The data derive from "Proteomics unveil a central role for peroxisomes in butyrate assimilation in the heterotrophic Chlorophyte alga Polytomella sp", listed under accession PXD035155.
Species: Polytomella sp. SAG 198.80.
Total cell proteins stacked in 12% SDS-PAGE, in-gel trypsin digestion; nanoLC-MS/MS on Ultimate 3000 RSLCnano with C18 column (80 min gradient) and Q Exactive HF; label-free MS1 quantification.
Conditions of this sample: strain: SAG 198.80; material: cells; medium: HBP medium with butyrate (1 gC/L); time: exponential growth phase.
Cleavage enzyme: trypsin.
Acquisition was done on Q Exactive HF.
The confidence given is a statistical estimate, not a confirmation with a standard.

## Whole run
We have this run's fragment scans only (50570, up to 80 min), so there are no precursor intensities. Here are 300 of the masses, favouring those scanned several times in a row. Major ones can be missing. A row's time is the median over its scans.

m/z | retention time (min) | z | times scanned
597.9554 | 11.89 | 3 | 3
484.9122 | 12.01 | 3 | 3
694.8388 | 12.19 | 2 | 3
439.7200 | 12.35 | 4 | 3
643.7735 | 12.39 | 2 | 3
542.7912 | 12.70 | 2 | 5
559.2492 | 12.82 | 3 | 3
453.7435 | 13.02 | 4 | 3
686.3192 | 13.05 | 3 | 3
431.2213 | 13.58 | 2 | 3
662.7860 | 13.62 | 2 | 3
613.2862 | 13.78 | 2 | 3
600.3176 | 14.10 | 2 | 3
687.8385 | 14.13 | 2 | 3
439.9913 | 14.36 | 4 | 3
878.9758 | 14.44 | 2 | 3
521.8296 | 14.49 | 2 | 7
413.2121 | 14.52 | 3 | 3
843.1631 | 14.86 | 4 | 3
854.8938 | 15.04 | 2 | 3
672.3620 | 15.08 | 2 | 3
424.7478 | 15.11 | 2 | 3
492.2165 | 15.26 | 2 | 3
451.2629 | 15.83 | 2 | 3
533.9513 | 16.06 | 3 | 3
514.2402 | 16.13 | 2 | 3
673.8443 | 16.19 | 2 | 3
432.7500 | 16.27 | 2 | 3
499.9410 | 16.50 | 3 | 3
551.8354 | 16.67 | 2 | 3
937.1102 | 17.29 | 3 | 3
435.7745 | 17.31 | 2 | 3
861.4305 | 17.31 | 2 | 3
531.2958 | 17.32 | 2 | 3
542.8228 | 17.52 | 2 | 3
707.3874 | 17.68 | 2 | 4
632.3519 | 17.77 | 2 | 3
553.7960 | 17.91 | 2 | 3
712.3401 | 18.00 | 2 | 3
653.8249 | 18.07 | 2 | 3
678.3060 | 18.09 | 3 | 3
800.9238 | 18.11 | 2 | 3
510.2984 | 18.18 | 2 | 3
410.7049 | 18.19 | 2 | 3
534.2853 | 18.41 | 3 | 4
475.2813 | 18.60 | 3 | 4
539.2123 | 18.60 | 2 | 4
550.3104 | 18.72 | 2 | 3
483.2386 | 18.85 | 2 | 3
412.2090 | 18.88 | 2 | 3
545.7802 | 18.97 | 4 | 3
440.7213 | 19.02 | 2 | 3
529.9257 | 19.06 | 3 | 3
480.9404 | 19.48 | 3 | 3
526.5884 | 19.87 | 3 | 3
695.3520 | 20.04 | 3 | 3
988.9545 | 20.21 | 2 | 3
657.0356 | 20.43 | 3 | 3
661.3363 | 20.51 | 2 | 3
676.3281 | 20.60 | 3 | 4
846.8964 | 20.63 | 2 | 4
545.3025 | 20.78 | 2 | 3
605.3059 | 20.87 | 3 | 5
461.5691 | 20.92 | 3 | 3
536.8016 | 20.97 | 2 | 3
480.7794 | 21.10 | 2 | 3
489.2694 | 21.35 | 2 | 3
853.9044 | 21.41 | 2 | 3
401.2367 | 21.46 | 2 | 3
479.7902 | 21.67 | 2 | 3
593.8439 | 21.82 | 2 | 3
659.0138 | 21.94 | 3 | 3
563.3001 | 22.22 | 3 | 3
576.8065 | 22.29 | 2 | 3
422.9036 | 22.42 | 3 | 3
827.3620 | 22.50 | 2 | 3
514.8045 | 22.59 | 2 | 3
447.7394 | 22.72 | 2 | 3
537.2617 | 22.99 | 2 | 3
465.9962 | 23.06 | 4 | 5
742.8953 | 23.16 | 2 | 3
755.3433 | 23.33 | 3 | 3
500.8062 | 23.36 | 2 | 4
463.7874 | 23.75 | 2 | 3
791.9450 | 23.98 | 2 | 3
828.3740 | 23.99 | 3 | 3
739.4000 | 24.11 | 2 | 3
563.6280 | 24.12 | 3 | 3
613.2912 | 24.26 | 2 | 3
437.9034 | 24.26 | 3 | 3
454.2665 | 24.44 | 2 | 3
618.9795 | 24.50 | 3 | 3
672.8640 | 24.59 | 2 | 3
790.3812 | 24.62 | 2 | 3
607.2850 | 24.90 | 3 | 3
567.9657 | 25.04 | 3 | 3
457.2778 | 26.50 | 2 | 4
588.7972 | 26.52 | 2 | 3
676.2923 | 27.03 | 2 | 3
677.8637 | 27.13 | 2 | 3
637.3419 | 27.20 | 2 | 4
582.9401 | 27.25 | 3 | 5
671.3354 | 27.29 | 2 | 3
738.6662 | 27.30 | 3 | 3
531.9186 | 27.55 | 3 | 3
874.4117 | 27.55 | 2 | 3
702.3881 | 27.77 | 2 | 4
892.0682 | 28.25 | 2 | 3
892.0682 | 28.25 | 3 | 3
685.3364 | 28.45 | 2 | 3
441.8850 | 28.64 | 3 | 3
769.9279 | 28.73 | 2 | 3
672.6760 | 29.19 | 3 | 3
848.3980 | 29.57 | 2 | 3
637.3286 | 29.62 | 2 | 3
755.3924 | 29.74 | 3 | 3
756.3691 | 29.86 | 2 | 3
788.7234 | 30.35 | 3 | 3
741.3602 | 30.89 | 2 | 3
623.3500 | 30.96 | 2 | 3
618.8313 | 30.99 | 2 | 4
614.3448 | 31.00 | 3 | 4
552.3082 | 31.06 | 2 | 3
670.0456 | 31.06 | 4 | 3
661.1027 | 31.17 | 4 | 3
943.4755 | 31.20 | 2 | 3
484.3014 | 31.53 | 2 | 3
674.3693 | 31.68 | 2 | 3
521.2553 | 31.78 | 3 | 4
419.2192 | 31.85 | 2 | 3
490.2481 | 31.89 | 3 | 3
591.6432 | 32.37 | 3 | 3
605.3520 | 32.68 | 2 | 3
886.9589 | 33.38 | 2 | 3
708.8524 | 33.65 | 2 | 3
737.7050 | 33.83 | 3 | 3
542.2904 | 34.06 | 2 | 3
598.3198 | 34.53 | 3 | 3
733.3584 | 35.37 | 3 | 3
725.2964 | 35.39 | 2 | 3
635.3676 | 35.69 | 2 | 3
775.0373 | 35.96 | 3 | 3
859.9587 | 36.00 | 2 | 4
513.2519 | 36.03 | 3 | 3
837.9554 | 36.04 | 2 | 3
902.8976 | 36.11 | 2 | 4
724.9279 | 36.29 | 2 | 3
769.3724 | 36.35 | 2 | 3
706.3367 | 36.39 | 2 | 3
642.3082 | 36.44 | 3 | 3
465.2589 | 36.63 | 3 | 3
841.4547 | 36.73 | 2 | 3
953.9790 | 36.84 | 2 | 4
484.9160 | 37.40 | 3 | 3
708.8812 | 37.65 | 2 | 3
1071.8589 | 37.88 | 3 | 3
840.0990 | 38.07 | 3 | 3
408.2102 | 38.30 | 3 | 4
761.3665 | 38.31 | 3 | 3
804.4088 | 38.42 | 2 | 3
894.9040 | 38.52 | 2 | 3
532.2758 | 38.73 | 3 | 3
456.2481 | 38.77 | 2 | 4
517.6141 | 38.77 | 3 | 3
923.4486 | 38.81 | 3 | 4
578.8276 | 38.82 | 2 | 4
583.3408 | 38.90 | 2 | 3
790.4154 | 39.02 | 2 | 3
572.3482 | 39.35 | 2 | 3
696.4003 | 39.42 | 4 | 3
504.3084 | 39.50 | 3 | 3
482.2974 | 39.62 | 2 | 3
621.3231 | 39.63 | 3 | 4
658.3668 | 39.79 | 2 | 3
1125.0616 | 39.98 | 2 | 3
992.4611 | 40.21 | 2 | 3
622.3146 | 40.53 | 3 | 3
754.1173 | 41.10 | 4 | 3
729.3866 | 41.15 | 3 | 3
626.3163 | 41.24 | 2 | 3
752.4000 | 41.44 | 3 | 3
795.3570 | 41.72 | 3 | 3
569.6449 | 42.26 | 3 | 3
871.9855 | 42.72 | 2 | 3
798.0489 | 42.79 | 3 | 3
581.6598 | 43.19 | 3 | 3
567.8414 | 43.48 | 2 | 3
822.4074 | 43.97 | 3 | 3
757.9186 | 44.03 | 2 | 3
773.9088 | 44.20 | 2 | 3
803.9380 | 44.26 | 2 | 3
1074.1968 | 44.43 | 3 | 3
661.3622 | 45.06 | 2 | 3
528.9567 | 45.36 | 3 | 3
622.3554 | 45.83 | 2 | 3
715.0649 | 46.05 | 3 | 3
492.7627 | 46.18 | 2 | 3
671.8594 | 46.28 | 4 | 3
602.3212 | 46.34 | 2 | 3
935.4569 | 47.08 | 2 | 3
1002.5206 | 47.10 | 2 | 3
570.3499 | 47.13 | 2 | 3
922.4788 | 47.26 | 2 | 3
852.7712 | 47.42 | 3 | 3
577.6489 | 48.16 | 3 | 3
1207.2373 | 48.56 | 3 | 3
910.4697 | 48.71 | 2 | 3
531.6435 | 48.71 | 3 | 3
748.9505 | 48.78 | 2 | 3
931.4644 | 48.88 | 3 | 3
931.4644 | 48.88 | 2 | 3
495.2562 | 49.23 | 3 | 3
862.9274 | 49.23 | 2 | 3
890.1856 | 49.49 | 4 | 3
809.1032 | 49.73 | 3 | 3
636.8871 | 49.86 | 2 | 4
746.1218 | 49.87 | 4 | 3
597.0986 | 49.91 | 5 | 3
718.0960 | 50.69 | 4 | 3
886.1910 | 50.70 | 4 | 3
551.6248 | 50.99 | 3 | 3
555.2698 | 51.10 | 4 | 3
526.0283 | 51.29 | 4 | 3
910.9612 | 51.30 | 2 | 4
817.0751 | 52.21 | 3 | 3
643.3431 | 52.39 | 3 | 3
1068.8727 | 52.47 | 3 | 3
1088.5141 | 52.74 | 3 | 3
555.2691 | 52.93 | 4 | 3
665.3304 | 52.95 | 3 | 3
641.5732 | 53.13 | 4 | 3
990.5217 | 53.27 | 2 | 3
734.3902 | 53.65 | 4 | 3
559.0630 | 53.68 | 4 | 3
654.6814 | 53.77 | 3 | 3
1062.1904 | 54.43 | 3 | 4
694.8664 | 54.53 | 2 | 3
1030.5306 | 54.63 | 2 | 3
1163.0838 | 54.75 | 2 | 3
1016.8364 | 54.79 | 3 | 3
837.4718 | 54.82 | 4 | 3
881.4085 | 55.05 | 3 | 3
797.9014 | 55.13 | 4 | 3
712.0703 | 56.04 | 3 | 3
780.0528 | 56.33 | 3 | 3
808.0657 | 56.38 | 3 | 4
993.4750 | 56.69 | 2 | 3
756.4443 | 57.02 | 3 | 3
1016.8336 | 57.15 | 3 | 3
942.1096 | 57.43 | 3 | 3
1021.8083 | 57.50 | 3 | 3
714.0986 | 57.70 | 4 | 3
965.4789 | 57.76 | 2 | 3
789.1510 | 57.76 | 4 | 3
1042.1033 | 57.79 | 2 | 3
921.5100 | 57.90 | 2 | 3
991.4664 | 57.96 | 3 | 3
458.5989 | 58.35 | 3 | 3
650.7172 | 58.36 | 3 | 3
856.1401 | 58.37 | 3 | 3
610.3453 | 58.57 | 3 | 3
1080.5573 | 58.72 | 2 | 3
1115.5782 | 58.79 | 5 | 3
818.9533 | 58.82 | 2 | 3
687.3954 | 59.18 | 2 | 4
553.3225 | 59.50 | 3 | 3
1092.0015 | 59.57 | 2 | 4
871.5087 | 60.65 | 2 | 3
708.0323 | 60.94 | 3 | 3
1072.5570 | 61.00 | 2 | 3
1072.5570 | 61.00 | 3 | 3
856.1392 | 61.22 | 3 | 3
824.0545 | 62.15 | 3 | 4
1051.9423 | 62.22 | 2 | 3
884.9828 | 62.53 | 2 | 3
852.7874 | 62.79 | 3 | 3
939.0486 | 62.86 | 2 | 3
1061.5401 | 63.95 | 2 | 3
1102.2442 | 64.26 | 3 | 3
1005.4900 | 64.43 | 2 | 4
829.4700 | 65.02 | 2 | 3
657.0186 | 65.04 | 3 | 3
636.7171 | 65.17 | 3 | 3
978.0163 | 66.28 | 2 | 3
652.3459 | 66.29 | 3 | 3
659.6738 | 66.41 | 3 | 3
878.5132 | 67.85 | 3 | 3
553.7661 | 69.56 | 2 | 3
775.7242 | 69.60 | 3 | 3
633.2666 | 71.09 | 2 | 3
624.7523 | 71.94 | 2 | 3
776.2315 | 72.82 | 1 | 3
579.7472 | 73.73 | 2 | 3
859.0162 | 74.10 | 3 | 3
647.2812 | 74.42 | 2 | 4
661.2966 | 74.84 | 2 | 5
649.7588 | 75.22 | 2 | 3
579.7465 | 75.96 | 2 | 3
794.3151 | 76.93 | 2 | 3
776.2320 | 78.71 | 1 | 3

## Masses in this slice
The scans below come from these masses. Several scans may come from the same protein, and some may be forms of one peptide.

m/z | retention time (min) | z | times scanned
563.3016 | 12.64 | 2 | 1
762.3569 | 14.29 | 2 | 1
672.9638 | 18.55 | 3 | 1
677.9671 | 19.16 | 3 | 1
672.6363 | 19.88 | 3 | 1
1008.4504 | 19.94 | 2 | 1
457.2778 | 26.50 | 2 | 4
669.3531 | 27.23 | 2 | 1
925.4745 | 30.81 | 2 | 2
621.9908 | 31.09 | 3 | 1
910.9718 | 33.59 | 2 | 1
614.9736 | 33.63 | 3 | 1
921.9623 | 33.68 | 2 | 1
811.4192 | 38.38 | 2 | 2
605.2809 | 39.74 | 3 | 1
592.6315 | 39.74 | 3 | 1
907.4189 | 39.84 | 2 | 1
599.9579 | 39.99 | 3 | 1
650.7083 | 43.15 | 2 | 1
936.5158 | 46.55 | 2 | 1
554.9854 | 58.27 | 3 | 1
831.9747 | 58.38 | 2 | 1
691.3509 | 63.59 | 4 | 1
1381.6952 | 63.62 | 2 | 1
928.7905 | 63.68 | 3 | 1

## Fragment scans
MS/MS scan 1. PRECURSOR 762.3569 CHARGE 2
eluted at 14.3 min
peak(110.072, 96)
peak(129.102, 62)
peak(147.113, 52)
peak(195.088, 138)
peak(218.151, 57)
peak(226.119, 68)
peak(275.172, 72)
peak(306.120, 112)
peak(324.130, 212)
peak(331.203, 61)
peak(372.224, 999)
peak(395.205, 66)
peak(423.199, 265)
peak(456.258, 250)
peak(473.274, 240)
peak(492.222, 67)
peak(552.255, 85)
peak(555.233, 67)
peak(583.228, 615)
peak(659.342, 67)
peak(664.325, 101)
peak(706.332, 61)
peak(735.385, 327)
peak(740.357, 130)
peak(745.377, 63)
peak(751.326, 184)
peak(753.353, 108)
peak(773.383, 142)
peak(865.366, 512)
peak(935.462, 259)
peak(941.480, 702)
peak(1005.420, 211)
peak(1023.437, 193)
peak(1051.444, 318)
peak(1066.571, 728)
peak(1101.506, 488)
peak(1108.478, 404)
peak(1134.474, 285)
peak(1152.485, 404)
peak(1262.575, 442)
Match: HGEVC[Carbamidomethyl]PANWTPGAK, probability 99%
Assignments: 110.072 = imm H, 129.102 = y(1)-H2O, 147.113 = y(1), 195.088 = b(2), 218.151 = y(2), 226.119 = PGA internal, 275.172 = y(3), 306.120 = b(3)-H2O, 324.130 = b(3), 372.224 = y(4), 395.205 = a(4), 423.199 = b(4), 473.274 = y(5), 555.233 = a(5), 583.228 = b(5), 659.342 = y(6), 751.326 = b(7), 753.353 = prec-H2O^2, 773.383 = y(7), 865.366 = b(8), 941.480 = y(9), 1051.444 = b(9), 1101.506 = y(10), 1134.474 = b(10)-H2O, 1152.485 = b(10)

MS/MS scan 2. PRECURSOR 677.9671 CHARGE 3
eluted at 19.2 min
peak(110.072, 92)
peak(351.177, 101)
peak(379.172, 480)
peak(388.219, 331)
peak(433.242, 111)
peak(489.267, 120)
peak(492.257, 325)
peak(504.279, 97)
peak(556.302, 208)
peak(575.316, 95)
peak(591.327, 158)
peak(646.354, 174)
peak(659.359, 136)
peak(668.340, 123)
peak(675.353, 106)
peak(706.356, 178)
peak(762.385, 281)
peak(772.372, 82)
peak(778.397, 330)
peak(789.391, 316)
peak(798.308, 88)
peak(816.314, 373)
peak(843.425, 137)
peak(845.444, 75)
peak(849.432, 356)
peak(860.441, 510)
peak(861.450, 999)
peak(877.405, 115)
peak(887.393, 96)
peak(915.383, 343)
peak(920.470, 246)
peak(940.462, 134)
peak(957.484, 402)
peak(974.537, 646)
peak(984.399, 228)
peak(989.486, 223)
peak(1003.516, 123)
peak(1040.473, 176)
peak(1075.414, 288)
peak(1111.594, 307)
Match: FTDEHGEVC[Carbamidomethyl]PANWTP[Oxidation]GAK, probability 40%
Assignments: 110.072 = imm H, 388.219 = y(4), 489.267 = y(5), 675.353 = y(6), 772.372 = y(7)-NH3, 789.391 = y(7), 798.308 = b(7)-H2O, 816.314 = b(7), 887.393 = a(8), 915.383 = b(8), 940.462 = y(9)-NH3, 957.484 = y(9), 1075.414 = b(9)

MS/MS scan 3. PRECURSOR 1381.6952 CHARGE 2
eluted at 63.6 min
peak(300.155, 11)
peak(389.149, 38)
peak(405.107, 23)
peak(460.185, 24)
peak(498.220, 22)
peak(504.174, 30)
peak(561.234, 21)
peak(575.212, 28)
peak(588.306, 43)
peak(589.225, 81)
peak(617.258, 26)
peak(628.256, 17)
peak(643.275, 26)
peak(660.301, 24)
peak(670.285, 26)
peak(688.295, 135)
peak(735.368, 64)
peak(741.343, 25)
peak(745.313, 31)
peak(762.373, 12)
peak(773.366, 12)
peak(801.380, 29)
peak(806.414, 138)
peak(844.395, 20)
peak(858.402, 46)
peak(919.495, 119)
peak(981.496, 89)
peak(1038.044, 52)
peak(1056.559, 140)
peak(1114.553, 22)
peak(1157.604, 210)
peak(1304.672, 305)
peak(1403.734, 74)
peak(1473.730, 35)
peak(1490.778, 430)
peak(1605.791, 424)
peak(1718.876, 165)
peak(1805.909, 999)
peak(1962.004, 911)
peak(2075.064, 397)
Match: ALDC[Carbamidomethyl]EVIGVSIDSVFTHLAFSQTPR, probability 99%
Assignments: 300.155 = b(3), 389.149 = LDC[Carbamidomethyl] internal, 405.107 = DC[Carbamidomethyl]E internal, 460.185 = b(4), 504.174 = DC[Carbamidomethyl]EV internal, 561.234 = a(5), 588.306 = y(5), 589.225 = b(5), 660.301 = a(6), 670.285 = b(6)-H2O, 688.295 = b(6), 735.368 = y(6), 801.380 = b(7), 806.414 = y(7), 858.402 = b(8), 919.495 = y(8), 981.496 = y(18)^2, 1038.044 = y(19)^2, 1056.559 = y(9), 1304.672 = y(11), 1403.734 = y(12), 1473.730 = y(13)-NH3, 1490.778 = y(13), 1605.791 = b(15), 1718.876 = y(15), 1805.909 = y(16), 1962.004 = y(18), 2075.064 = y(19)

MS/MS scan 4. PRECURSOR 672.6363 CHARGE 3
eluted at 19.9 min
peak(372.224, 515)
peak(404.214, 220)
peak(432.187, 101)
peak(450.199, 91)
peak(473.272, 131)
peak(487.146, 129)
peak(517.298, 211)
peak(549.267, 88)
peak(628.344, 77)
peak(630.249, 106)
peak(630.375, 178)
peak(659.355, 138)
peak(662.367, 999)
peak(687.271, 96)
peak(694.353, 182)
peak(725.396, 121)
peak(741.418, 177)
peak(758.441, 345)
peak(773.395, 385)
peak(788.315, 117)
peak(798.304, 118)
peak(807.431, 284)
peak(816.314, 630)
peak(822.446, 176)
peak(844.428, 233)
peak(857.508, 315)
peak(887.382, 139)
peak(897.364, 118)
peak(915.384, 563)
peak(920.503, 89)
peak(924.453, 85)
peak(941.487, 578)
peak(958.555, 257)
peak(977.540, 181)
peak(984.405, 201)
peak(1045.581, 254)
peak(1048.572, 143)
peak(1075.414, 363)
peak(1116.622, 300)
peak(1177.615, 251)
Relative to scan 1, this peptide measures about 492.19 Da heavier. The peaks in common include that scan's y(4), y(5), y(6), y(7) and y(9). Moved by the same mass: that scan's b(2) to 687.271 (b(6) here), b(3) to 816.314 (b(7) here), b(4) to 915.384 (b(8) here), b(5) to 1075.414 (b(9) here).
Match: FTDEHGEVC[Carbamidomethyl]PANWTPGAK, probability 99%
Assignments: 372.224 = y(4), 473.272 = y(5), 630.249 = b(5), 659.355 = y(6), 687.271 = b(6), 773.395 = y(7), 788.315 = a(7), 798.304 = b(7)-H2O, 816.314 = b(7), 844.428 = y(8), 897.364 = b(8)-H2O, 915.384 = b(8), 924.453 = y(9)-NH3, 941.487 = y(9), 1075.414 = b(9)
Likely interfering peptide: QPASTVQILGAEK, 2+, precursor 671.37. Ions: 404.214 = y(4), 517.298 = y(5), 758.441 = y(7), 857.508 = y(8), 958.555 = y(9), 1045.581 = y(10), 1116.622 = y(11)

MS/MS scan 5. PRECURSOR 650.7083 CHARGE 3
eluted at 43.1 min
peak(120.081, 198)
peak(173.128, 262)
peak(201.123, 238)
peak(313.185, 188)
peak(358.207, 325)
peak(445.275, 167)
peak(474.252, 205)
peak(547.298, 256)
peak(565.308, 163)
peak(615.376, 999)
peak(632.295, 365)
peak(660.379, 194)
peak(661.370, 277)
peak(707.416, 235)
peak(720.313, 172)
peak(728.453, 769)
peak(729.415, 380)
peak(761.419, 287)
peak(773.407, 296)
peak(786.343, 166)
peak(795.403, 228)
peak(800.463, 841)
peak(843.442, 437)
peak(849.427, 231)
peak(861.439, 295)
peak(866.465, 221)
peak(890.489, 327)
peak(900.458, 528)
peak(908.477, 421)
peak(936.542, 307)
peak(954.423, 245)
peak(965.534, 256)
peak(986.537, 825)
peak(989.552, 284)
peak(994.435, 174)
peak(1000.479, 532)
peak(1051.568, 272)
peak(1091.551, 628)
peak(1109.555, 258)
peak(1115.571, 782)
Match: FTPQHALLGGSLIGIAAVGK, probability 90%
Assignments: 120.081 = imm F, 313.185 = GIAA internal, 445.275 = y(5), 474.252 = b(9)-H2O^2, 615.376 = y(7), 660.379 = PQHALL internal, 728.453 = y(8), 795.403 = b(7), 890.489 = b(8)-H2O, 908.477 = b(8), 965.534 = b(9), 1091.551 = b(11)-H2O, 1109.555 = b(11)

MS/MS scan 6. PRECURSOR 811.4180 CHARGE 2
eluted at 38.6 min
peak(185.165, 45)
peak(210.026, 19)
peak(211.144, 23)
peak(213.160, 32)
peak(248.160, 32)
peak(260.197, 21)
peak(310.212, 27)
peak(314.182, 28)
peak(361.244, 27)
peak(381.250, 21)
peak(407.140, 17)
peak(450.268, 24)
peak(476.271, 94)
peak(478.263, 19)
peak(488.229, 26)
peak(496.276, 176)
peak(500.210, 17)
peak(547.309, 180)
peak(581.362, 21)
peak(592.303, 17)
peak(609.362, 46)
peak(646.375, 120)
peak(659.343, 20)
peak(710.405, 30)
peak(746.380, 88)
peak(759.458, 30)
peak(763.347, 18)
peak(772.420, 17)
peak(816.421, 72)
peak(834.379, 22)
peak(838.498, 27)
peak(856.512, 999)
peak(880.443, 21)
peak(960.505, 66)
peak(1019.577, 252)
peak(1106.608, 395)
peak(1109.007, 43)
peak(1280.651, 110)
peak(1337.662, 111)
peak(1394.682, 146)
Match: GGLGGC[Propionamide]SYPLVADITK, probability 90%
Assignments: 185.165 = LV-CO internal, 211.144 = PL internal, 213.160 = LV internal, 248.160 = y(2), 310.212 = PLV internal, 361.244 = y(3), 381.250 = PLVA internal, 476.271 = y(4), 496.276 = PLVAD internal, 547.309 = y(5), 609.362 = PLVADI internal, 646.375 = y(6), 759.458 = y(7), 838.498 = y(8)-H2O, 856.512 = y(8), 1019.577 = y(9), 1106.608 = y(10), 1280.651 = y(11), 1337.662 = y(12)

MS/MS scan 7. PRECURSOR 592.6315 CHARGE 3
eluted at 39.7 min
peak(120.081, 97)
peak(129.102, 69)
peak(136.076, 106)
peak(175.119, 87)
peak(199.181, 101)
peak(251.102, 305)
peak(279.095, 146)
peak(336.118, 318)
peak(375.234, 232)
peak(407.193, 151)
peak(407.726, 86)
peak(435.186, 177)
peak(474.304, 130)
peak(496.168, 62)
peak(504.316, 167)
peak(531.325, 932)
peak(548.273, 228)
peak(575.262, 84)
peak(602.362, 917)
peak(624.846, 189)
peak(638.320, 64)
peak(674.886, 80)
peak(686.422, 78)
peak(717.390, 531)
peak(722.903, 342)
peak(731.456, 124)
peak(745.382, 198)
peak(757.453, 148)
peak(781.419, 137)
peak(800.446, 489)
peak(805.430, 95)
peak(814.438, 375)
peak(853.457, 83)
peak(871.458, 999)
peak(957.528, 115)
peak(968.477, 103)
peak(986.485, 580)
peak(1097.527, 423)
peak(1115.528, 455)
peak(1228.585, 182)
Match: DYGVLIEDGPDAGVSLR, probability 99%
Assignments: 136.076 = imm Y, 175.119 = y(1), 251.102 = a(2), 279.095 = b(2), 336.118 = b(3), 375.234 = y(3), 407.193 = a(4), 407.726 = y(8)^2, 435.186 = b(4), 474.304 = y(4), 531.325 = y(5), 548.273 = b(5), 602.362 = y(6), 717.390 = y(7), 814.438 = y(8), 853.457 = y(9)-H2O, 871.458 = y(9), 968.477 = y(10)-H2O, 986.485 = y(10), 1097.527 = y(11)-H2O, 1115.528 = y(11)

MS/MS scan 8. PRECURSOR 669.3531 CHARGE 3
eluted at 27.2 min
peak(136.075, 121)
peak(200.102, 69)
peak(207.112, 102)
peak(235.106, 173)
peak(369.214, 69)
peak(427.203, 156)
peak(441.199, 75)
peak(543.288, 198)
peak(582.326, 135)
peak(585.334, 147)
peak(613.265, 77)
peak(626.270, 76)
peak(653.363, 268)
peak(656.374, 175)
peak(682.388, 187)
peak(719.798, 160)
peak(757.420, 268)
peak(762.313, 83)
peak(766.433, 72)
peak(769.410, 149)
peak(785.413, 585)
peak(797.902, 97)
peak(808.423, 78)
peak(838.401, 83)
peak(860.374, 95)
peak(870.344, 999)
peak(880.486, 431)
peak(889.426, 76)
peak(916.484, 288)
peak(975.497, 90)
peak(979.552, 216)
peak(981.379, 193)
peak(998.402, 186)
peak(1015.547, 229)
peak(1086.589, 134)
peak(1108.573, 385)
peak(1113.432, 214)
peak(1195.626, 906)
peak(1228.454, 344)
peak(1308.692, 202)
Match: AGAIVNGDISEVNLASYKGK, probability 90%
Assignments: 136.075 = imm Y, 200.102 = b(3), 582.326 = y(5), 653.363 = y(6), 797.902 = y(15)^2, 880.486 = y(8), 979.552 = y(9), 1195.626 = y(11)
Likely interfering peptide: YAVFSPLDDQPC[Carbamidomethyl]ADHDR, 3+, precursor 669.29. Ions: 235.106 = b(2), 427.203 = y(3), 613.265 = y(5), 870.344 = y(7), 998.402 = y(8), 1113.432 = y(9), 1228.454 = y(10)

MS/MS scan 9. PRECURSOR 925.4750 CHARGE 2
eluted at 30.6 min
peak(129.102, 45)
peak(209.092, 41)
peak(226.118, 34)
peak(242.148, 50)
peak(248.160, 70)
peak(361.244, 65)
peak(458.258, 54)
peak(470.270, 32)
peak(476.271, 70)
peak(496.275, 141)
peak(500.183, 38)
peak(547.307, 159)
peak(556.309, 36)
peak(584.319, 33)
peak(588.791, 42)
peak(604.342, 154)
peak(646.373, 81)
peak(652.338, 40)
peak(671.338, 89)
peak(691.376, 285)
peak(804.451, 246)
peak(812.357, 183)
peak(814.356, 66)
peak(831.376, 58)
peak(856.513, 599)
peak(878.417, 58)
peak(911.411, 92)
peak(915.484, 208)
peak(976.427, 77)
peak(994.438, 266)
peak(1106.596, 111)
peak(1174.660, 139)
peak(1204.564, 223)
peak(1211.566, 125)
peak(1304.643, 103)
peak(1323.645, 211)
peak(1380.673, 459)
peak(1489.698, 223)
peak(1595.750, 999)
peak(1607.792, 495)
Compared with scan 6, the neutral mass is about 228.11 Da heavier. The peaks in common include that scan's y(2), y(3), y(4), y(5), y(6), y(8) and y(10).
Match: NKGGLGGC[Carbamidomethyl]SYPLVADITK, probability 99%
Assignments: 129.102 = y(1)-H2O, 226.118 = b(2)-NH3, 248.160 = y(2), 361.244 = y(3), 458.258 = y(4)-H2O, 470.270 = b(5), 476.271 = y(4), 496.275 = PLVAD internal, 547.307 = y(5), 584.319 = b(7), 646.373 = y(6), 814.356 = b(9)-NH3, 831.376 = b(9), 856.513 = y(8), 976.427 = b(10)-H2O, 994.438 = b(10), 1106.596 = y(10), 1204.564 = b(12), 1323.645 = y(12), 1380.673 = y(13), 1489.698 = b(15), 1607.792 = y(16)

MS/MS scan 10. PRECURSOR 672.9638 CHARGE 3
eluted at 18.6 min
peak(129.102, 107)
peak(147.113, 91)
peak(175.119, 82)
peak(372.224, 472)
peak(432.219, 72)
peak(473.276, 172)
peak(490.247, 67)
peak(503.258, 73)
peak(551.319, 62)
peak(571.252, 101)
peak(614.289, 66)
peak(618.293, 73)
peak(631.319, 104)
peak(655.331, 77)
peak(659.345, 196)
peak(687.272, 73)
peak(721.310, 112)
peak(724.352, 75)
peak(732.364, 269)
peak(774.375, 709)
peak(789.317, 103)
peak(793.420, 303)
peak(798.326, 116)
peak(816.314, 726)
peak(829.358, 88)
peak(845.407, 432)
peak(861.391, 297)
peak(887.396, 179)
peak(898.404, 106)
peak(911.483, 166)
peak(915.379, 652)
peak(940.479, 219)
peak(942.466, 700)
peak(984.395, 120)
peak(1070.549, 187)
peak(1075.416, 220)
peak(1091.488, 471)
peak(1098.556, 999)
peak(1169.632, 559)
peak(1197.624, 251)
Compared with scan 4, the neutral mass is about 0.98 Da heavier. Recurring here: that scan's b(6), b(7), b(8), b(9), y(4), y(5) and y(6). Shifted by that mass: scan 4's y(7) to 774.375, y(8) to 845.407, y(9) to 942.466.
Match: FTDEHGEVC[Carbamidomethyl]PAN[Deamidated]WTPGAK, probability 99%
Assignments: 129.102 = y(1)-H2O, 147.113 = y(1), 372.224 = y(4), 473.276 = y(5), 571.252 = PAN[Deamidated]WT internal, 659.345 = y(6), 687.272 = b(6), 774.375 = y(7), 816.314 = b(7), 845.407 = y(8), 915.379 = b(8), 942.466 = y(9), 1075.416 = b(9)

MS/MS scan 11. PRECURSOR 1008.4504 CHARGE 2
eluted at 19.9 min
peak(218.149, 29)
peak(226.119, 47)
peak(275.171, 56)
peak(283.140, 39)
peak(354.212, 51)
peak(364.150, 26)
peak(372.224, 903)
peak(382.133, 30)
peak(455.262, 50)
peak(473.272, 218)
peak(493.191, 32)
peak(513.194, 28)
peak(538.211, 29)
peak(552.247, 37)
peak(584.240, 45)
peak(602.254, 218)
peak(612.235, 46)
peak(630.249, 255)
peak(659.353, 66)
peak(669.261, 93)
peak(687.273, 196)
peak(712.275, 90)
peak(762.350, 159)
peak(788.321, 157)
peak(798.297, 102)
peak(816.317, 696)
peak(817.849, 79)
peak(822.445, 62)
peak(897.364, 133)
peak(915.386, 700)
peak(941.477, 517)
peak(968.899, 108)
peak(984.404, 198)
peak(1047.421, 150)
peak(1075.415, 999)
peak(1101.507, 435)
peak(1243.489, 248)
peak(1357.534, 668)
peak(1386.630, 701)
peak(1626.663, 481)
Same neutral mass as scan 4, in a different charge state and at about the same time. Recurring here: that scan's b(6), b(7), b(8), b(9), y(4), y(5), y(6) and y(9).
Match: FTDEHGEVC[Carbamidomethyl]PANWTPGAK, probability 99%
Assignments: 218.149 = y(2), 226.119 = PGA internal, 275.171 = y(3), 283.140 = PAN internal, 354.212 = y(4)-H2O, 364.150 = b(3), 372.224 = y(4), 382.133 = DEH internal, 455.262 = y(5)-H2O, 473.272 = y(5), 493.191 = b(4), 538.211 = b(9)^2, 602.254 = a(5), 612.235 = b(5)-H2O, 630.249 = b(5), 659.353 = y(6), 669.261 = b(6)-H2O, 687.273 = b(6), 762.350 = y(14)^2, 788.321 = a(7), 798.297 = b(7)-H2O, 816.317 = b(7), 897.364 = b(8)-H2O, 915.386 = b(8), 941.477 = y(9), 1047.421 = a(9), 1075.415 = b(9), 1101.507 = y(10), 1243.489 = b(11), 1357.534 = b(12), 1386.630 = y(13), 1626.663 = b(14)-H2O

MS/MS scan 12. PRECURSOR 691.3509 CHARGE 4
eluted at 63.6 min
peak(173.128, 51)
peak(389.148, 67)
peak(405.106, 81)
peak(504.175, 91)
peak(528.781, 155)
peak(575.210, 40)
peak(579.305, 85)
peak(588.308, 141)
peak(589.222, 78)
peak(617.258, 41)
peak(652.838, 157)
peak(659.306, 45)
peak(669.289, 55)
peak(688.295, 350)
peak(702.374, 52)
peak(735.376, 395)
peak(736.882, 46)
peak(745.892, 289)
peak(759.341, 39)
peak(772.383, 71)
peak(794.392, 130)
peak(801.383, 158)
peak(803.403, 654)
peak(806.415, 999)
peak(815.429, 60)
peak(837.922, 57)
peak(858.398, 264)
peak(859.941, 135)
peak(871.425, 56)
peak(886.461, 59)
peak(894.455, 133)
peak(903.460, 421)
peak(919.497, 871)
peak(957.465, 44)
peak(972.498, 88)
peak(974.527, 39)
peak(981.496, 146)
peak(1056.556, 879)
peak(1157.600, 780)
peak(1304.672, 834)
Same neutral mass as scan 3, at another charge and at about the same time. The peaks in common include scan 3's b(8), y(5), y(6), y(7), y(8), y(9), y(11) and y(18)^2.
Match: ALDC[Carbamidomethyl]EVIGVSIDSVFTHLAFSQTPR, probability 99%
Assignments: 389.148 = LDC[Carbamidomethyl] internal, 405.106 = DC[Carbamidomethyl]E internal, 504.175 = DC[Carbamidomethyl]EV internal, 528.781 = y(9)^2, 579.305 = y(10)^2, 588.308 = y(5), 589.222 = b(5), 652.838 = y(11)^2, 688.295 = b(6), 702.374 = y(12)^2, 735.376 = y(6), 736.882 = y(13)-H2O^2, 745.892 = y(13)^2, 794.392 = y(14)-H2O^2, 801.383 = b(7), 803.403 = y(14)^2, 806.415 = y(7), 858.398 = b(8), 859.941 = y(15)^2, 894.455 = y(16)-H2O^2, 903.460 = y(16)^2, 919.497 = y(8), 957.465 = b(9), 972.498 = y(18)-H2O^2, 981.496 = y(18)^2, 1056.556 = y(9), 1304.672 = y(11)

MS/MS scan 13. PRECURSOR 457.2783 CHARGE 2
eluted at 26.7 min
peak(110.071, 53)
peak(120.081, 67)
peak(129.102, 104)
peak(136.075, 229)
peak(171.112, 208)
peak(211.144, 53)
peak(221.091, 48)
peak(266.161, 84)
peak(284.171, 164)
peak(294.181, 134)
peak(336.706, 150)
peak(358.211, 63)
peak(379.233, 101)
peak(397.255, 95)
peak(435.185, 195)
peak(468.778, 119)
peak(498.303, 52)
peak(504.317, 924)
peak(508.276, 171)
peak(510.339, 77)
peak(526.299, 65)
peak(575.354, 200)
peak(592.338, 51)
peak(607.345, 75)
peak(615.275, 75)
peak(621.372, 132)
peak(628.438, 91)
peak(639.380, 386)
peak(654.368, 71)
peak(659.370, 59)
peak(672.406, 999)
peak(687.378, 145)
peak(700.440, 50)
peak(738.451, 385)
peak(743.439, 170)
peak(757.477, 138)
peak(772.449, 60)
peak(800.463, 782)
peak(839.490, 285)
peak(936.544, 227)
Match: IGAPAPLFK, probability 99%
Assignments: 120.081 = imm F, 129.102 = y(1)-H2O, 171.112 = b(2), 211.144 = PL internal, 294.181 = y(2), 336.706 = y(6)^2, 358.211 = PLF internal, 379.233 = PAPL internal, 504.317 = y(4), 526.299 = PAPLF internal, 575.354 = y(5), 672.406 = y(6), 743.439 = y(7), 800.463 = y(8)

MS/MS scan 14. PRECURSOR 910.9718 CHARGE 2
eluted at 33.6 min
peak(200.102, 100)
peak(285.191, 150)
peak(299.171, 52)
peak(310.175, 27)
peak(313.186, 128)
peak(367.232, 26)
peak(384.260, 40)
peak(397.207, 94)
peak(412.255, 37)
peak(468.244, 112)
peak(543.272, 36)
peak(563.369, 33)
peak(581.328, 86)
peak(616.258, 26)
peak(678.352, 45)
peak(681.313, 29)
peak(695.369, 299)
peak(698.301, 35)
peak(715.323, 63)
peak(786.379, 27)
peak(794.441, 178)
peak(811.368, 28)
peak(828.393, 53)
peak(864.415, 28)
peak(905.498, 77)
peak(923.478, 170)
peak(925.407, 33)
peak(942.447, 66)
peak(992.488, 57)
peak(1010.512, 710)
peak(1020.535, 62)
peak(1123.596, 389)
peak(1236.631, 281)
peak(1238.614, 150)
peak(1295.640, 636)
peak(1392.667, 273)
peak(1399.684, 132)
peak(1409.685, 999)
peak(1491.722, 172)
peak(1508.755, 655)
Relative to scan 8, the neutral mass is about 185.11 Da lighter. The peaks in common include that scan's b(3). Shifted by that mass: scan 8's y(5) to 397.207 (y(3) here), y(6) to 468.244 (y(4) here), y(8) to 695.369 (y(6) here), y(9) to 794.441 (y(7) here), y(11) to 1010.512 (y(9) here).
Match: AGAIVNGDISEVNLASYK, probability 99%
Assignments: 200.102 = b(3), 285.191 = a(4), 299.171 = NLA internal, 310.175 = y(2), 313.186 = b(4), 384.260 = a(5), 397.207 = y(3), 412.255 = b(5), 468.244 = y(4), 581.328 = y(5), 681.313 = b(8)-NH3, 695.369 = y(6), 794.441 = y(7), 923.478 = y(8), 1010.512 = y(9), 1123.596 = y(10), 1238.614 = y(11), 1295.640 = y(12), 1392.667 = y(13)-NH3, 1409.685 = y(13), 1491.722 = y(14)-NH3, 1508.755 = y(14)

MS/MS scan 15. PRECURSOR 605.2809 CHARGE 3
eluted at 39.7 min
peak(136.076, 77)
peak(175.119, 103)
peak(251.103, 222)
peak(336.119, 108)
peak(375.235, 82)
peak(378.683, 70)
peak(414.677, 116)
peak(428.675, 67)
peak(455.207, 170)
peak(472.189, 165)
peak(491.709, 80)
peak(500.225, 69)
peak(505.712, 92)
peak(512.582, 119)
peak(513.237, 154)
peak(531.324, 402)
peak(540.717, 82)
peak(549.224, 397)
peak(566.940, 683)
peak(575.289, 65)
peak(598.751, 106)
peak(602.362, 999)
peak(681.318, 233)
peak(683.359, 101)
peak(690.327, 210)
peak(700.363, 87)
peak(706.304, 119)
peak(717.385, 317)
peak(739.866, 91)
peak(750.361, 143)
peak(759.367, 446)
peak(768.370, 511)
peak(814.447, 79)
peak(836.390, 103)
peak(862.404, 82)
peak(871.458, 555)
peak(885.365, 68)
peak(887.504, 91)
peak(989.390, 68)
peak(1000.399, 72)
Against scan 7, the neutral mass is about 37.95 Da heavier. Recurring here: that scan's b(3), y(1), y(3), y(5), y(6), y(7), y(8) and y(9).
Match: DYGVLIEDGPDAGVSLR, carrying a calcium ion in place of two protons (+37.947 Da) at an undetermined site, probability 90%
Assignments: 136.076 = imm Y, 175.119 = y(1), 251.103 = a(2), 336.119 = b(3), 375.235 = y(3), 512.582 = y(15)^3, 531.324 = y(5), 566.940 = y(16)^3, 602.362 = y(6), 681.318 = y(13)-H2O^2, 690.327 = y(13)^2, 700.363 = y(7)-NH3, 717.385 = y(7), 739.866 = y(14)^2, 759.367 = y(15)-H2O^2, 768.370 = y(15)^2, 814.447 = y(8), 871.458 = y(9), 1000.399 = b(9)

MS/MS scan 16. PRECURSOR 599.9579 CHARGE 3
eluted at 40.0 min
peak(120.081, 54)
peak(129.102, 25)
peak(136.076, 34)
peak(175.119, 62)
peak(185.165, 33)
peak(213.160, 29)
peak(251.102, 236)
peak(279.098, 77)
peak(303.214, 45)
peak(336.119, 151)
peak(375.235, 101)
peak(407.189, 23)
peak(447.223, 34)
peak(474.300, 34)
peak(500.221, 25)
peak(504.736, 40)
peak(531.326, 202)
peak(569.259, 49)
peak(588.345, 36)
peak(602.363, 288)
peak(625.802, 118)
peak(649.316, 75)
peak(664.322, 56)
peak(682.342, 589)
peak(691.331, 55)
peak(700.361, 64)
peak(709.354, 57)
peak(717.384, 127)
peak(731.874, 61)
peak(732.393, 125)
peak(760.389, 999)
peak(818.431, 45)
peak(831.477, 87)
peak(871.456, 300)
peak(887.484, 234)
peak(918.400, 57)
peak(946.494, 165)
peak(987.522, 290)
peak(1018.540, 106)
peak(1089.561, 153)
Compared with scan 7, this peptide measures about 21.98 Da heavier. Shared peaks include scan 7's b(3), y(1), y(3), y(4), y(5), y(6), y(7) and y(9).
Match: DYGVLIEDGPDAGVSLR + a sodium ion in place of a proton (+21.982 Da) (site open), probability 90%
Assignments: 136.076 = imm Y, 175.119 = y(1), 185.165 = VL-CO internal, 213.160 = VL internal, 251.102 = a(2), 279.098 = b(2), 336.119 = b(3), 375.235 = y(3), 474.300 = y(4), 504.736 = y(10)^2, 531.326 = y(5), 569.259 = y(11)^2, 602.363 = y(6), 625.802 = y(12)^2, 682.342 = y(13)^2, 700.361 = y(7)-NH3, 717.384 = y(7), 731.874 = y(14)^2, 760.389 = y(15)^2, 871.456 = y(9)

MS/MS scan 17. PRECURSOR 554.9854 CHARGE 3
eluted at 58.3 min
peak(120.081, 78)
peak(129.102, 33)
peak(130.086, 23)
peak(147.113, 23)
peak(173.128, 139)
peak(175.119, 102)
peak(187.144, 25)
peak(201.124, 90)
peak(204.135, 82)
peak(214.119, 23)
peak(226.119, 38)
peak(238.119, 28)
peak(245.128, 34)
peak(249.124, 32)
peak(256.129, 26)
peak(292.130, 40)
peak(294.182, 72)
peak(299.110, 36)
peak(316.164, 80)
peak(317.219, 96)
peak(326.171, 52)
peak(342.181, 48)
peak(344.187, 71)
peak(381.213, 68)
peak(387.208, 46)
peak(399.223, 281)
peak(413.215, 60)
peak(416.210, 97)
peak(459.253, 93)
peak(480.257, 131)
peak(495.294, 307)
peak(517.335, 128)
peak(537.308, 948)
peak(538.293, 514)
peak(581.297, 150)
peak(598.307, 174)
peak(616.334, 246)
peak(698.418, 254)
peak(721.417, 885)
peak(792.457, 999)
Match: TVATTAAAAIAGFSLLGK, probability 90%
Assignments: 120.081 = imm F, 129.102 = y(1)-H2O, 130.086 = y(1)-NH3, 147.113 = y(1), 173.128 = a(2), 201.124 = b(2), 204.135 = y(2), 214.119 = AAA internal, 292.130 = GFS internal, 317.219 = y(3), 517.335 = y(5), 616.334 = b(7), 792.457 = y(8)

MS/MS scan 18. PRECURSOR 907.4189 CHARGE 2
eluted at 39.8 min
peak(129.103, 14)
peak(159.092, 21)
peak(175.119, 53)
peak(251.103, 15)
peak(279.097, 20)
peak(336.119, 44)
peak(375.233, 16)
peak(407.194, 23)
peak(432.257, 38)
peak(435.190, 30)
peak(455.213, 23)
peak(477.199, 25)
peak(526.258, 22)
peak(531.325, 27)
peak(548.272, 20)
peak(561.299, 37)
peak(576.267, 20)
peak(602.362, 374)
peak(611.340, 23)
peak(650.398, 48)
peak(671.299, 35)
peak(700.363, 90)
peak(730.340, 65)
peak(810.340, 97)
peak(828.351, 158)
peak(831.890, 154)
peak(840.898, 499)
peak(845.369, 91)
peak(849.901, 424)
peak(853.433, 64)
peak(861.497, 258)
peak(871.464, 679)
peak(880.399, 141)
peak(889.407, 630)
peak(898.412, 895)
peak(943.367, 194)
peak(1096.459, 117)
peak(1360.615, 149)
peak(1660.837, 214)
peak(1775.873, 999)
Compared with scan 7, this peptide measures about 37.95 Da heavier. Shared peaks include scan 7's b(3), b(4), b(5), y(1), y(3), y(5), y(6) and y(9).
Match: DYGVLIEDGPDAGVSLR + a potassium ion in place of a proton (+37.956 Da) (site open), probability 90%
Assignments: 175.119 = y(1), 251.103 = a(2), 279.097 = b(2), 336.119 = b(3), 375.233 = y(3), 407.194 = a(4), 435.190 = b(4), 531.325 = y(5), 548.272 = b(5), 602.362 = y(6), 700.363 = y(7)-NH3, 810.340 = b(7)-H2O, 828.351 = b(7), 840.898 = y(16)-H2O^2, 849.901 = y(16)^2, 871.464 = y(9), 898.412 = prec-H2O^2

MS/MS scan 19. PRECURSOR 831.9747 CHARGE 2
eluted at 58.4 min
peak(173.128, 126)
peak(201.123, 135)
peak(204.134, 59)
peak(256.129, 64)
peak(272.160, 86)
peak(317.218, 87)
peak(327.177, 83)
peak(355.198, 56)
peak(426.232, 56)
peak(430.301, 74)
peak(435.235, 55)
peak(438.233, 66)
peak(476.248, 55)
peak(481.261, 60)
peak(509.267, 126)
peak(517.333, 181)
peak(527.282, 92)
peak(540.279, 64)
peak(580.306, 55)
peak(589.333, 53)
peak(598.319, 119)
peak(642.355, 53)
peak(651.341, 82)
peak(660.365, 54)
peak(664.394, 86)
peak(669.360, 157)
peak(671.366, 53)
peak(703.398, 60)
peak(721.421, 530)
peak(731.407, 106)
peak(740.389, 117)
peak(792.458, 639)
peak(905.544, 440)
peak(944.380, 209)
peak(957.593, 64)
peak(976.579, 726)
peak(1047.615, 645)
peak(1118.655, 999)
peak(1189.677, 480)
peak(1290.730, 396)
Same neutral mass as scan 17, at another charge and at about the same time. Shared peaks include scan 17's b(2), y(2), y(3), y(5) and y(8).
Match: TVATTAAAAIAGFSLLGK, probability 99%
Assignments: 173.128 = a(2), 201.123 = b(2), 204.134 = y(2), 272.160 = b(3), 317.218 = y(3), 355.198 = b(4)-H2O, 430.301 = y(4), 517.333 = y(5), 527.282 = b(6)-H2O, 598.319 = b(7)-H2O, 664.394 = y(6), 669.360 = b(8)-H2O, 721.421 = y(7), 740.389 = b(9)-H2O, 792.458 = y(8), 905.544 = y(9), 976.579 = y(10), 1047.615 = y(11), 1118.655 = y(12), 1189.677 = y(13), 1290.730 = y(14)

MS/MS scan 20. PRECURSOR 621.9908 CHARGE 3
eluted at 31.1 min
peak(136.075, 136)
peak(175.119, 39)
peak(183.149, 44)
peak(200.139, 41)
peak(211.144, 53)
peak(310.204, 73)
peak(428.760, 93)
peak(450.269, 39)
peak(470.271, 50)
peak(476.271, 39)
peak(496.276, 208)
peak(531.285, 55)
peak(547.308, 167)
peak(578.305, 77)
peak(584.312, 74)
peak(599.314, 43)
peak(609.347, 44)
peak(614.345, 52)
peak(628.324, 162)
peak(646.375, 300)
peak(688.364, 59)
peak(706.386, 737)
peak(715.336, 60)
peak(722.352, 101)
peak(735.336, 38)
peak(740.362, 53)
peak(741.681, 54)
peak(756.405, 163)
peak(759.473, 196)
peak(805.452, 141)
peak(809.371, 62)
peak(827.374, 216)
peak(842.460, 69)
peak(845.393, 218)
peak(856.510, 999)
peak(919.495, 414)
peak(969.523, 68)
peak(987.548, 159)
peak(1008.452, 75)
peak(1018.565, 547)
Match: unknown

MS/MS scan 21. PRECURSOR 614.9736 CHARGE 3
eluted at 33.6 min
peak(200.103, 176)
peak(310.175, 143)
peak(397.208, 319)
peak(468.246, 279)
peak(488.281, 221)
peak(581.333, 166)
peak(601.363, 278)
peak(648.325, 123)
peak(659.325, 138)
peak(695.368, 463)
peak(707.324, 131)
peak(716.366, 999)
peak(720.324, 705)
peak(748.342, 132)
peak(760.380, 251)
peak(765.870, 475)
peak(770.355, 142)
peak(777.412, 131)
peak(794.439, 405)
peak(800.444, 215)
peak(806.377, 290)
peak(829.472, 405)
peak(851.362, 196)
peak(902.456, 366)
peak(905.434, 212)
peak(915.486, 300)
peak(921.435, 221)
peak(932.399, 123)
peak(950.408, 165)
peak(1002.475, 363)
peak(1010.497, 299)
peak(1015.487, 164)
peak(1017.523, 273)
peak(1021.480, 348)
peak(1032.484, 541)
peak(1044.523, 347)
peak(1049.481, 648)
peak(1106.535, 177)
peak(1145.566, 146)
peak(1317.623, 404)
Compared with scan 14, the neutral mass is about 21.97 Da heavier. Shared peaks include that scan's b(3), y(2), y(3), y(4), y(5), y(6), y(7) and y(9). Shifted by that mass: scan 14's y(12) to 1317.623.
Match: AGAIVNGDISEVNLASYK, carrying a sodium ion in place of a proton (+21.982 Da) at an undetermined site, probability 90%
Assignments: 200.103 = b(3), 310.175 = y(2), 397.208 = y(3), 468.246 = y(4), 581.333 = y(5), 659.325 = y(12)^2, 695.368 = y(6), 707.324 = y(13)-H2O^2, 720.324 = b(8), 765.870 = y(14)^2, 777.412 = y(7)-NH3, 794.439 = y(7), 1010.497 = y(9), 1049.481 = b(11), 1317.623 = y(12)

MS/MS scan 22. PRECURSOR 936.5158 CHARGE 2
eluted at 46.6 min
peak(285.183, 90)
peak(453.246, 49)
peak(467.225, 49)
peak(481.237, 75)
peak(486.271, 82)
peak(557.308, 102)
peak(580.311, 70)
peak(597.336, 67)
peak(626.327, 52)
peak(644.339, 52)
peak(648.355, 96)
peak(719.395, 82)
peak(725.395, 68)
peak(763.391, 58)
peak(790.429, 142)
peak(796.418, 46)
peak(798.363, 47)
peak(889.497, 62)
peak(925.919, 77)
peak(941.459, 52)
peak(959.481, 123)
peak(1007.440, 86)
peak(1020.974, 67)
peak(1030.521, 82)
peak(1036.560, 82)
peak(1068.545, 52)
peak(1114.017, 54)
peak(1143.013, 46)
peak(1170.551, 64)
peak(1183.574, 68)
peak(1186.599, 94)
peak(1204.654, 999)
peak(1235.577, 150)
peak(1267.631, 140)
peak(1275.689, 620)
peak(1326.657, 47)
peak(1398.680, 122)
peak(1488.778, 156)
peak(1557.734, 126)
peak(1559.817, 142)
Match: AAGIANVAPAFVAASVTDVK, probability 90%
Assignments: 481.237 = b(6)-NH3, 486.271 = PAFVA internal, 557.308 = PAFVAA internal, 580.311 = b(7)-NH3, 597.336 = b(7), 648.355 = y(6), 719.395 = y(7), 790.429 = y(8), 889.497 = y(9), 1036.560 = y(10), 1204.654 = y(12), 1275.689 = y(13), 1559.817 = y(16)

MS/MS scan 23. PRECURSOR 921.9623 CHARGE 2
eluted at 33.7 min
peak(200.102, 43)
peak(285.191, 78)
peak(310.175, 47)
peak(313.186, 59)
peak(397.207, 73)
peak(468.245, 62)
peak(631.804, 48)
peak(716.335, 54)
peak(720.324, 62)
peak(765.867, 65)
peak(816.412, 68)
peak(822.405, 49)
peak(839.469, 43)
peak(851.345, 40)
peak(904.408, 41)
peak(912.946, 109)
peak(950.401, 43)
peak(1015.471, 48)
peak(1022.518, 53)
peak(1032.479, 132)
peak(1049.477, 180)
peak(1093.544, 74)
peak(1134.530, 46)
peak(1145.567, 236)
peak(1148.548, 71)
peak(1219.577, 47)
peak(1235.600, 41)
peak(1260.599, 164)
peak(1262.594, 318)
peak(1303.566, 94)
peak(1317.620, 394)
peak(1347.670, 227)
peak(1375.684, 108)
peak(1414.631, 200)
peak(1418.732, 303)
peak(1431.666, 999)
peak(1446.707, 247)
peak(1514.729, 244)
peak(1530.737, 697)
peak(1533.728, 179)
The same neutral mass as scan 21, at another charge and at about the same time. A modification may sit on another residue here, which would move the fragments between the two sites. The peaks in common include scan 21's b(3), b(11), y(2), y(3), y(4), y(12) and y(14)^2.
Match: AGAIVNGDISEVNLASYK with a sodium ion in place of a proton (+21.982 Da); the site is not settled, probability 90%
Assignments: 200.102 = b(3), 285.191 = a(4), 310.175 = y(2), 313.186 = b(4), 397.207 = y(3), 468.245 = y(4), 716.335 = y(13)^2, 765.867 = y(14)^2, 822.405 = y(15)^2, 912.946 = prec-H2O^2, 1015.471 = y(9)-NH3, 1032.479 = y(9), 1049.477 = b(11), 1145.567 = y(10), 1148.548 = b(12), 1260.599 = y(11), 1262.594 = b(13), 1317.620 = y(12), 1347.670 = a(14), 1375.684 = b(14), 1414.631 = y(13)-NH3, 1431.666 = y(13), 1446.707 = b(15), 1530.737 = y(14), 1533.728 = b(16)

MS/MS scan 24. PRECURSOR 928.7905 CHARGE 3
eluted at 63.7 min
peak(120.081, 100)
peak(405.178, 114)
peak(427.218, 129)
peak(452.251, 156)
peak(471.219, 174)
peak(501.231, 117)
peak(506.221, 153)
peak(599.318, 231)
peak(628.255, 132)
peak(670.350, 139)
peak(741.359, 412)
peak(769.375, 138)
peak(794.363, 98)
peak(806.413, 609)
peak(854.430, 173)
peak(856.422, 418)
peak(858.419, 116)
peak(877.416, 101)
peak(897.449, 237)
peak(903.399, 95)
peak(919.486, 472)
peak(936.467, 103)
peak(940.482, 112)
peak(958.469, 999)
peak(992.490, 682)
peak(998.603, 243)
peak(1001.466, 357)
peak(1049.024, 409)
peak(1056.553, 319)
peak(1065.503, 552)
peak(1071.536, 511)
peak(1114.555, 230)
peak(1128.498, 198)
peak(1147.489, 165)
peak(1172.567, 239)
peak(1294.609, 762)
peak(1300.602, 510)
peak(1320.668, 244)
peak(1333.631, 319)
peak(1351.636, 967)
Match: ALDC[Carbamidomethyl]EVIGVSIDSVFTHLAFSQTPR, carrying a sodium ion in place of a proton (+21.982 Da) at an undetermined site, probability 40%
Assignments: 120.081 = imm F, 806.413 = y(7), 858.419 = b(8), 919.486 = y(8), 992.490 = y(18)^2, 1049.024 = y(19)^2, 1056.553 = y(9), 1294.609 = b(12), 1300.602 = y(23)^2

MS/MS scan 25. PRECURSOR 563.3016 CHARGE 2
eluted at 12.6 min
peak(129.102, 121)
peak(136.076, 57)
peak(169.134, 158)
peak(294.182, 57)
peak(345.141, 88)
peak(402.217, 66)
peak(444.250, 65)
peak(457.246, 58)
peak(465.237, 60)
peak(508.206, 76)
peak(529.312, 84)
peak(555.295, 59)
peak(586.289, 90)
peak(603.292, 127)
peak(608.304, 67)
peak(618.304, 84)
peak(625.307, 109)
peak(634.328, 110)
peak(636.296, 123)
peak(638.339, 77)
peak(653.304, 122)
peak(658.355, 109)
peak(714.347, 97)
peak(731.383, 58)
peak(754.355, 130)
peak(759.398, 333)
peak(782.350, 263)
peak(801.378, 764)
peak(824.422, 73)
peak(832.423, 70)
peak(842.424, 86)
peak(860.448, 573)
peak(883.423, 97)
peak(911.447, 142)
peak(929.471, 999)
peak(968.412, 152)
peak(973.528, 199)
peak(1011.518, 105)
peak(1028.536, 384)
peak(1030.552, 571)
Match: PVKSQEYFK, probability 99%
Assignments: 129.102 = y(1)-H2O, 136.076 = imm Y, 169.134 = a(2), 294.182 = y(2), 345.141 = SQE internal, 457.246 = y(3), 465.237 = y(7)^2, 508.206 = SQEY internal, 586.289 = y(4), 714.347 = y(5), 801.378 = y(6), 832.423 = b(7), 929.471 = y(7), 1011.518 = y(8)-NH3, 1028.536 = y(8)

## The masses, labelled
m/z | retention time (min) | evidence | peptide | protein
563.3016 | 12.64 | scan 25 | PVKSQEYFK | Peroxiredoxin (A0A7S0YR55)
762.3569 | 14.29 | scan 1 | HGEVC[Carbamidomethyl]PANWTPGAK | Peroxiredoxin (A0A7S0YR55)
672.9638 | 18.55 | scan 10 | FTDEHGEVC[Carbamidomethyl]PAN[Deamidated]WTPGAK | Peroxiredoxin (A0A7S0YR55)
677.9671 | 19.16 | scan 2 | FTDEHGEVC[Carbamidomethyl]PANWTP[Oxidation]GAK (only a guess) | Peroxiredoxin (A0A7S0YR55), if the peptide is right
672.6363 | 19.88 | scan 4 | FTDEHGEVC[Carbamidomethyl]PANWTPGAK | Peroxiredoxin (A0A7S0YR55)
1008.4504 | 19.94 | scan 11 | FTDEHGEVC[Carbamidomethyl]PANWTPGAK | Peroxiredoxin (A0A7S0YR55)
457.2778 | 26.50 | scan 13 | IGAPAPLFK | Peroxiredoxin (A0A7S0YR55)
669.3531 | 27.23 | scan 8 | AGAIVNGDISEVNLASYKGK | Peroxiredoxin (A0A7S0YR55)
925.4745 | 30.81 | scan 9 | NKGGLGGC[Carbamidomethyl]SYPLVADITK | Peroxiredoxin (A0A7S0YR55)
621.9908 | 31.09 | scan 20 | not assigned | -
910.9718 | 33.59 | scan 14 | AGAIVNGDISEVNLASYK | Peroxiredoxin (A0A7S0YR55)
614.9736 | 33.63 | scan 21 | AGAIVNGDISEVNLASYK plus a sodium ion in place of a proton (+21.982 Da), site not determined | Peroxiredoxin (A0A7S0YR55)
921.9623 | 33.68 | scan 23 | AGAIVNGDISEVNLASYK with a sodium ion in place of a proton (+21.982 Da); the site is not settled | Peroxiredoxin (A0A7S0YR55)
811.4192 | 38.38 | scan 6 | GGLGGC[Propionamide]SYPLVADITK | Peroxiredoxin (A0A7S0YR55)
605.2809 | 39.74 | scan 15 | DYGVLIEDGPDAGVSLR plus a calcium ion in place of two protons (+37.947 Da), site not determined | Peroxiredoxin (A0A7S0YR55)
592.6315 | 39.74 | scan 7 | DYGVLIEDGPDAGVSLR | Peroxiredoxin (A0A7S0YR55)
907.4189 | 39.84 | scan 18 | DYGVLIEDGPDAGVSLR plus a potassium ion in place of a proton (+37.956 Da), site not determined | Peroxiredoxin (A0A7S0YR55)
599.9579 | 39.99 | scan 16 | DYGVLIEDGPDAGVSLR, carrying a sodium ion in place of a proton (+21.982 Da) at an undetermined site | Peroxiredoxin (A0A7S0YR55)
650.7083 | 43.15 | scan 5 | FTPQHALLGGSLIGIAAVGK | Sulphur transport domain-containing protein (A0A7S0VCB4)
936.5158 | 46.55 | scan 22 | AAGIANVAPAFVAASVTDVK | Sulphur transport domain-containing protein (A0A7S0VCB4)
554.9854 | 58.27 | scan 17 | TVATTAAAAIAGFSLLGK | Sulphur transport domain-containing protein (A0A7S0VCB4)
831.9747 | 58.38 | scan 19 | TVATTAAAAIAGFSLLGK | Sulphur transport domain-containing protein (A0A7S0VCB4)
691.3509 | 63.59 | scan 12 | ALDC[Carbamidomethyl]EVIGVSIDSVFTHLAFSQTPR | Peroxiredoxin (A0A7S0YR55)
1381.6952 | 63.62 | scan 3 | ALDC[Carbamidomethyl]EVIGVSIDSVFTHLAFSQTPR | Peroxiredoxin (A0A7S0YR55)
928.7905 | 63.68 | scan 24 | ALDC[Carbamidomethyl]EVIGVSIDSVFTHLAFSQTPR with a sodium ion in place of a proton (+21.982 Da) (unlocalised) (only a guess) | Peroxiredoxin (A0A7S0YR55), if the peptide is right

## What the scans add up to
- Scans 1, 3, 4, 6, 7, 8, 9, 10, 11, 12, 13, 14, 15, 16, 18, 21, 23 and 25: 10 peptides of Peroxiredoxin (PPAR00522_LOCUS22015, A0A7S0YR55, Polytomella parva). These scans cover residues 6-34, 65-107, 112-128, 165-182 and 188-196 of its 199 residues. Scans 2 and 24 may belong here too.
- Scans 5, 17, 19 and 22: 3 peptides of Sulphur transport domain-containing protein (PPAR00522_LOCUS16368, A0A7S0VCB4, Polytomella parva). These scans cover residues 14-33 and 149-186 of its 361 residues.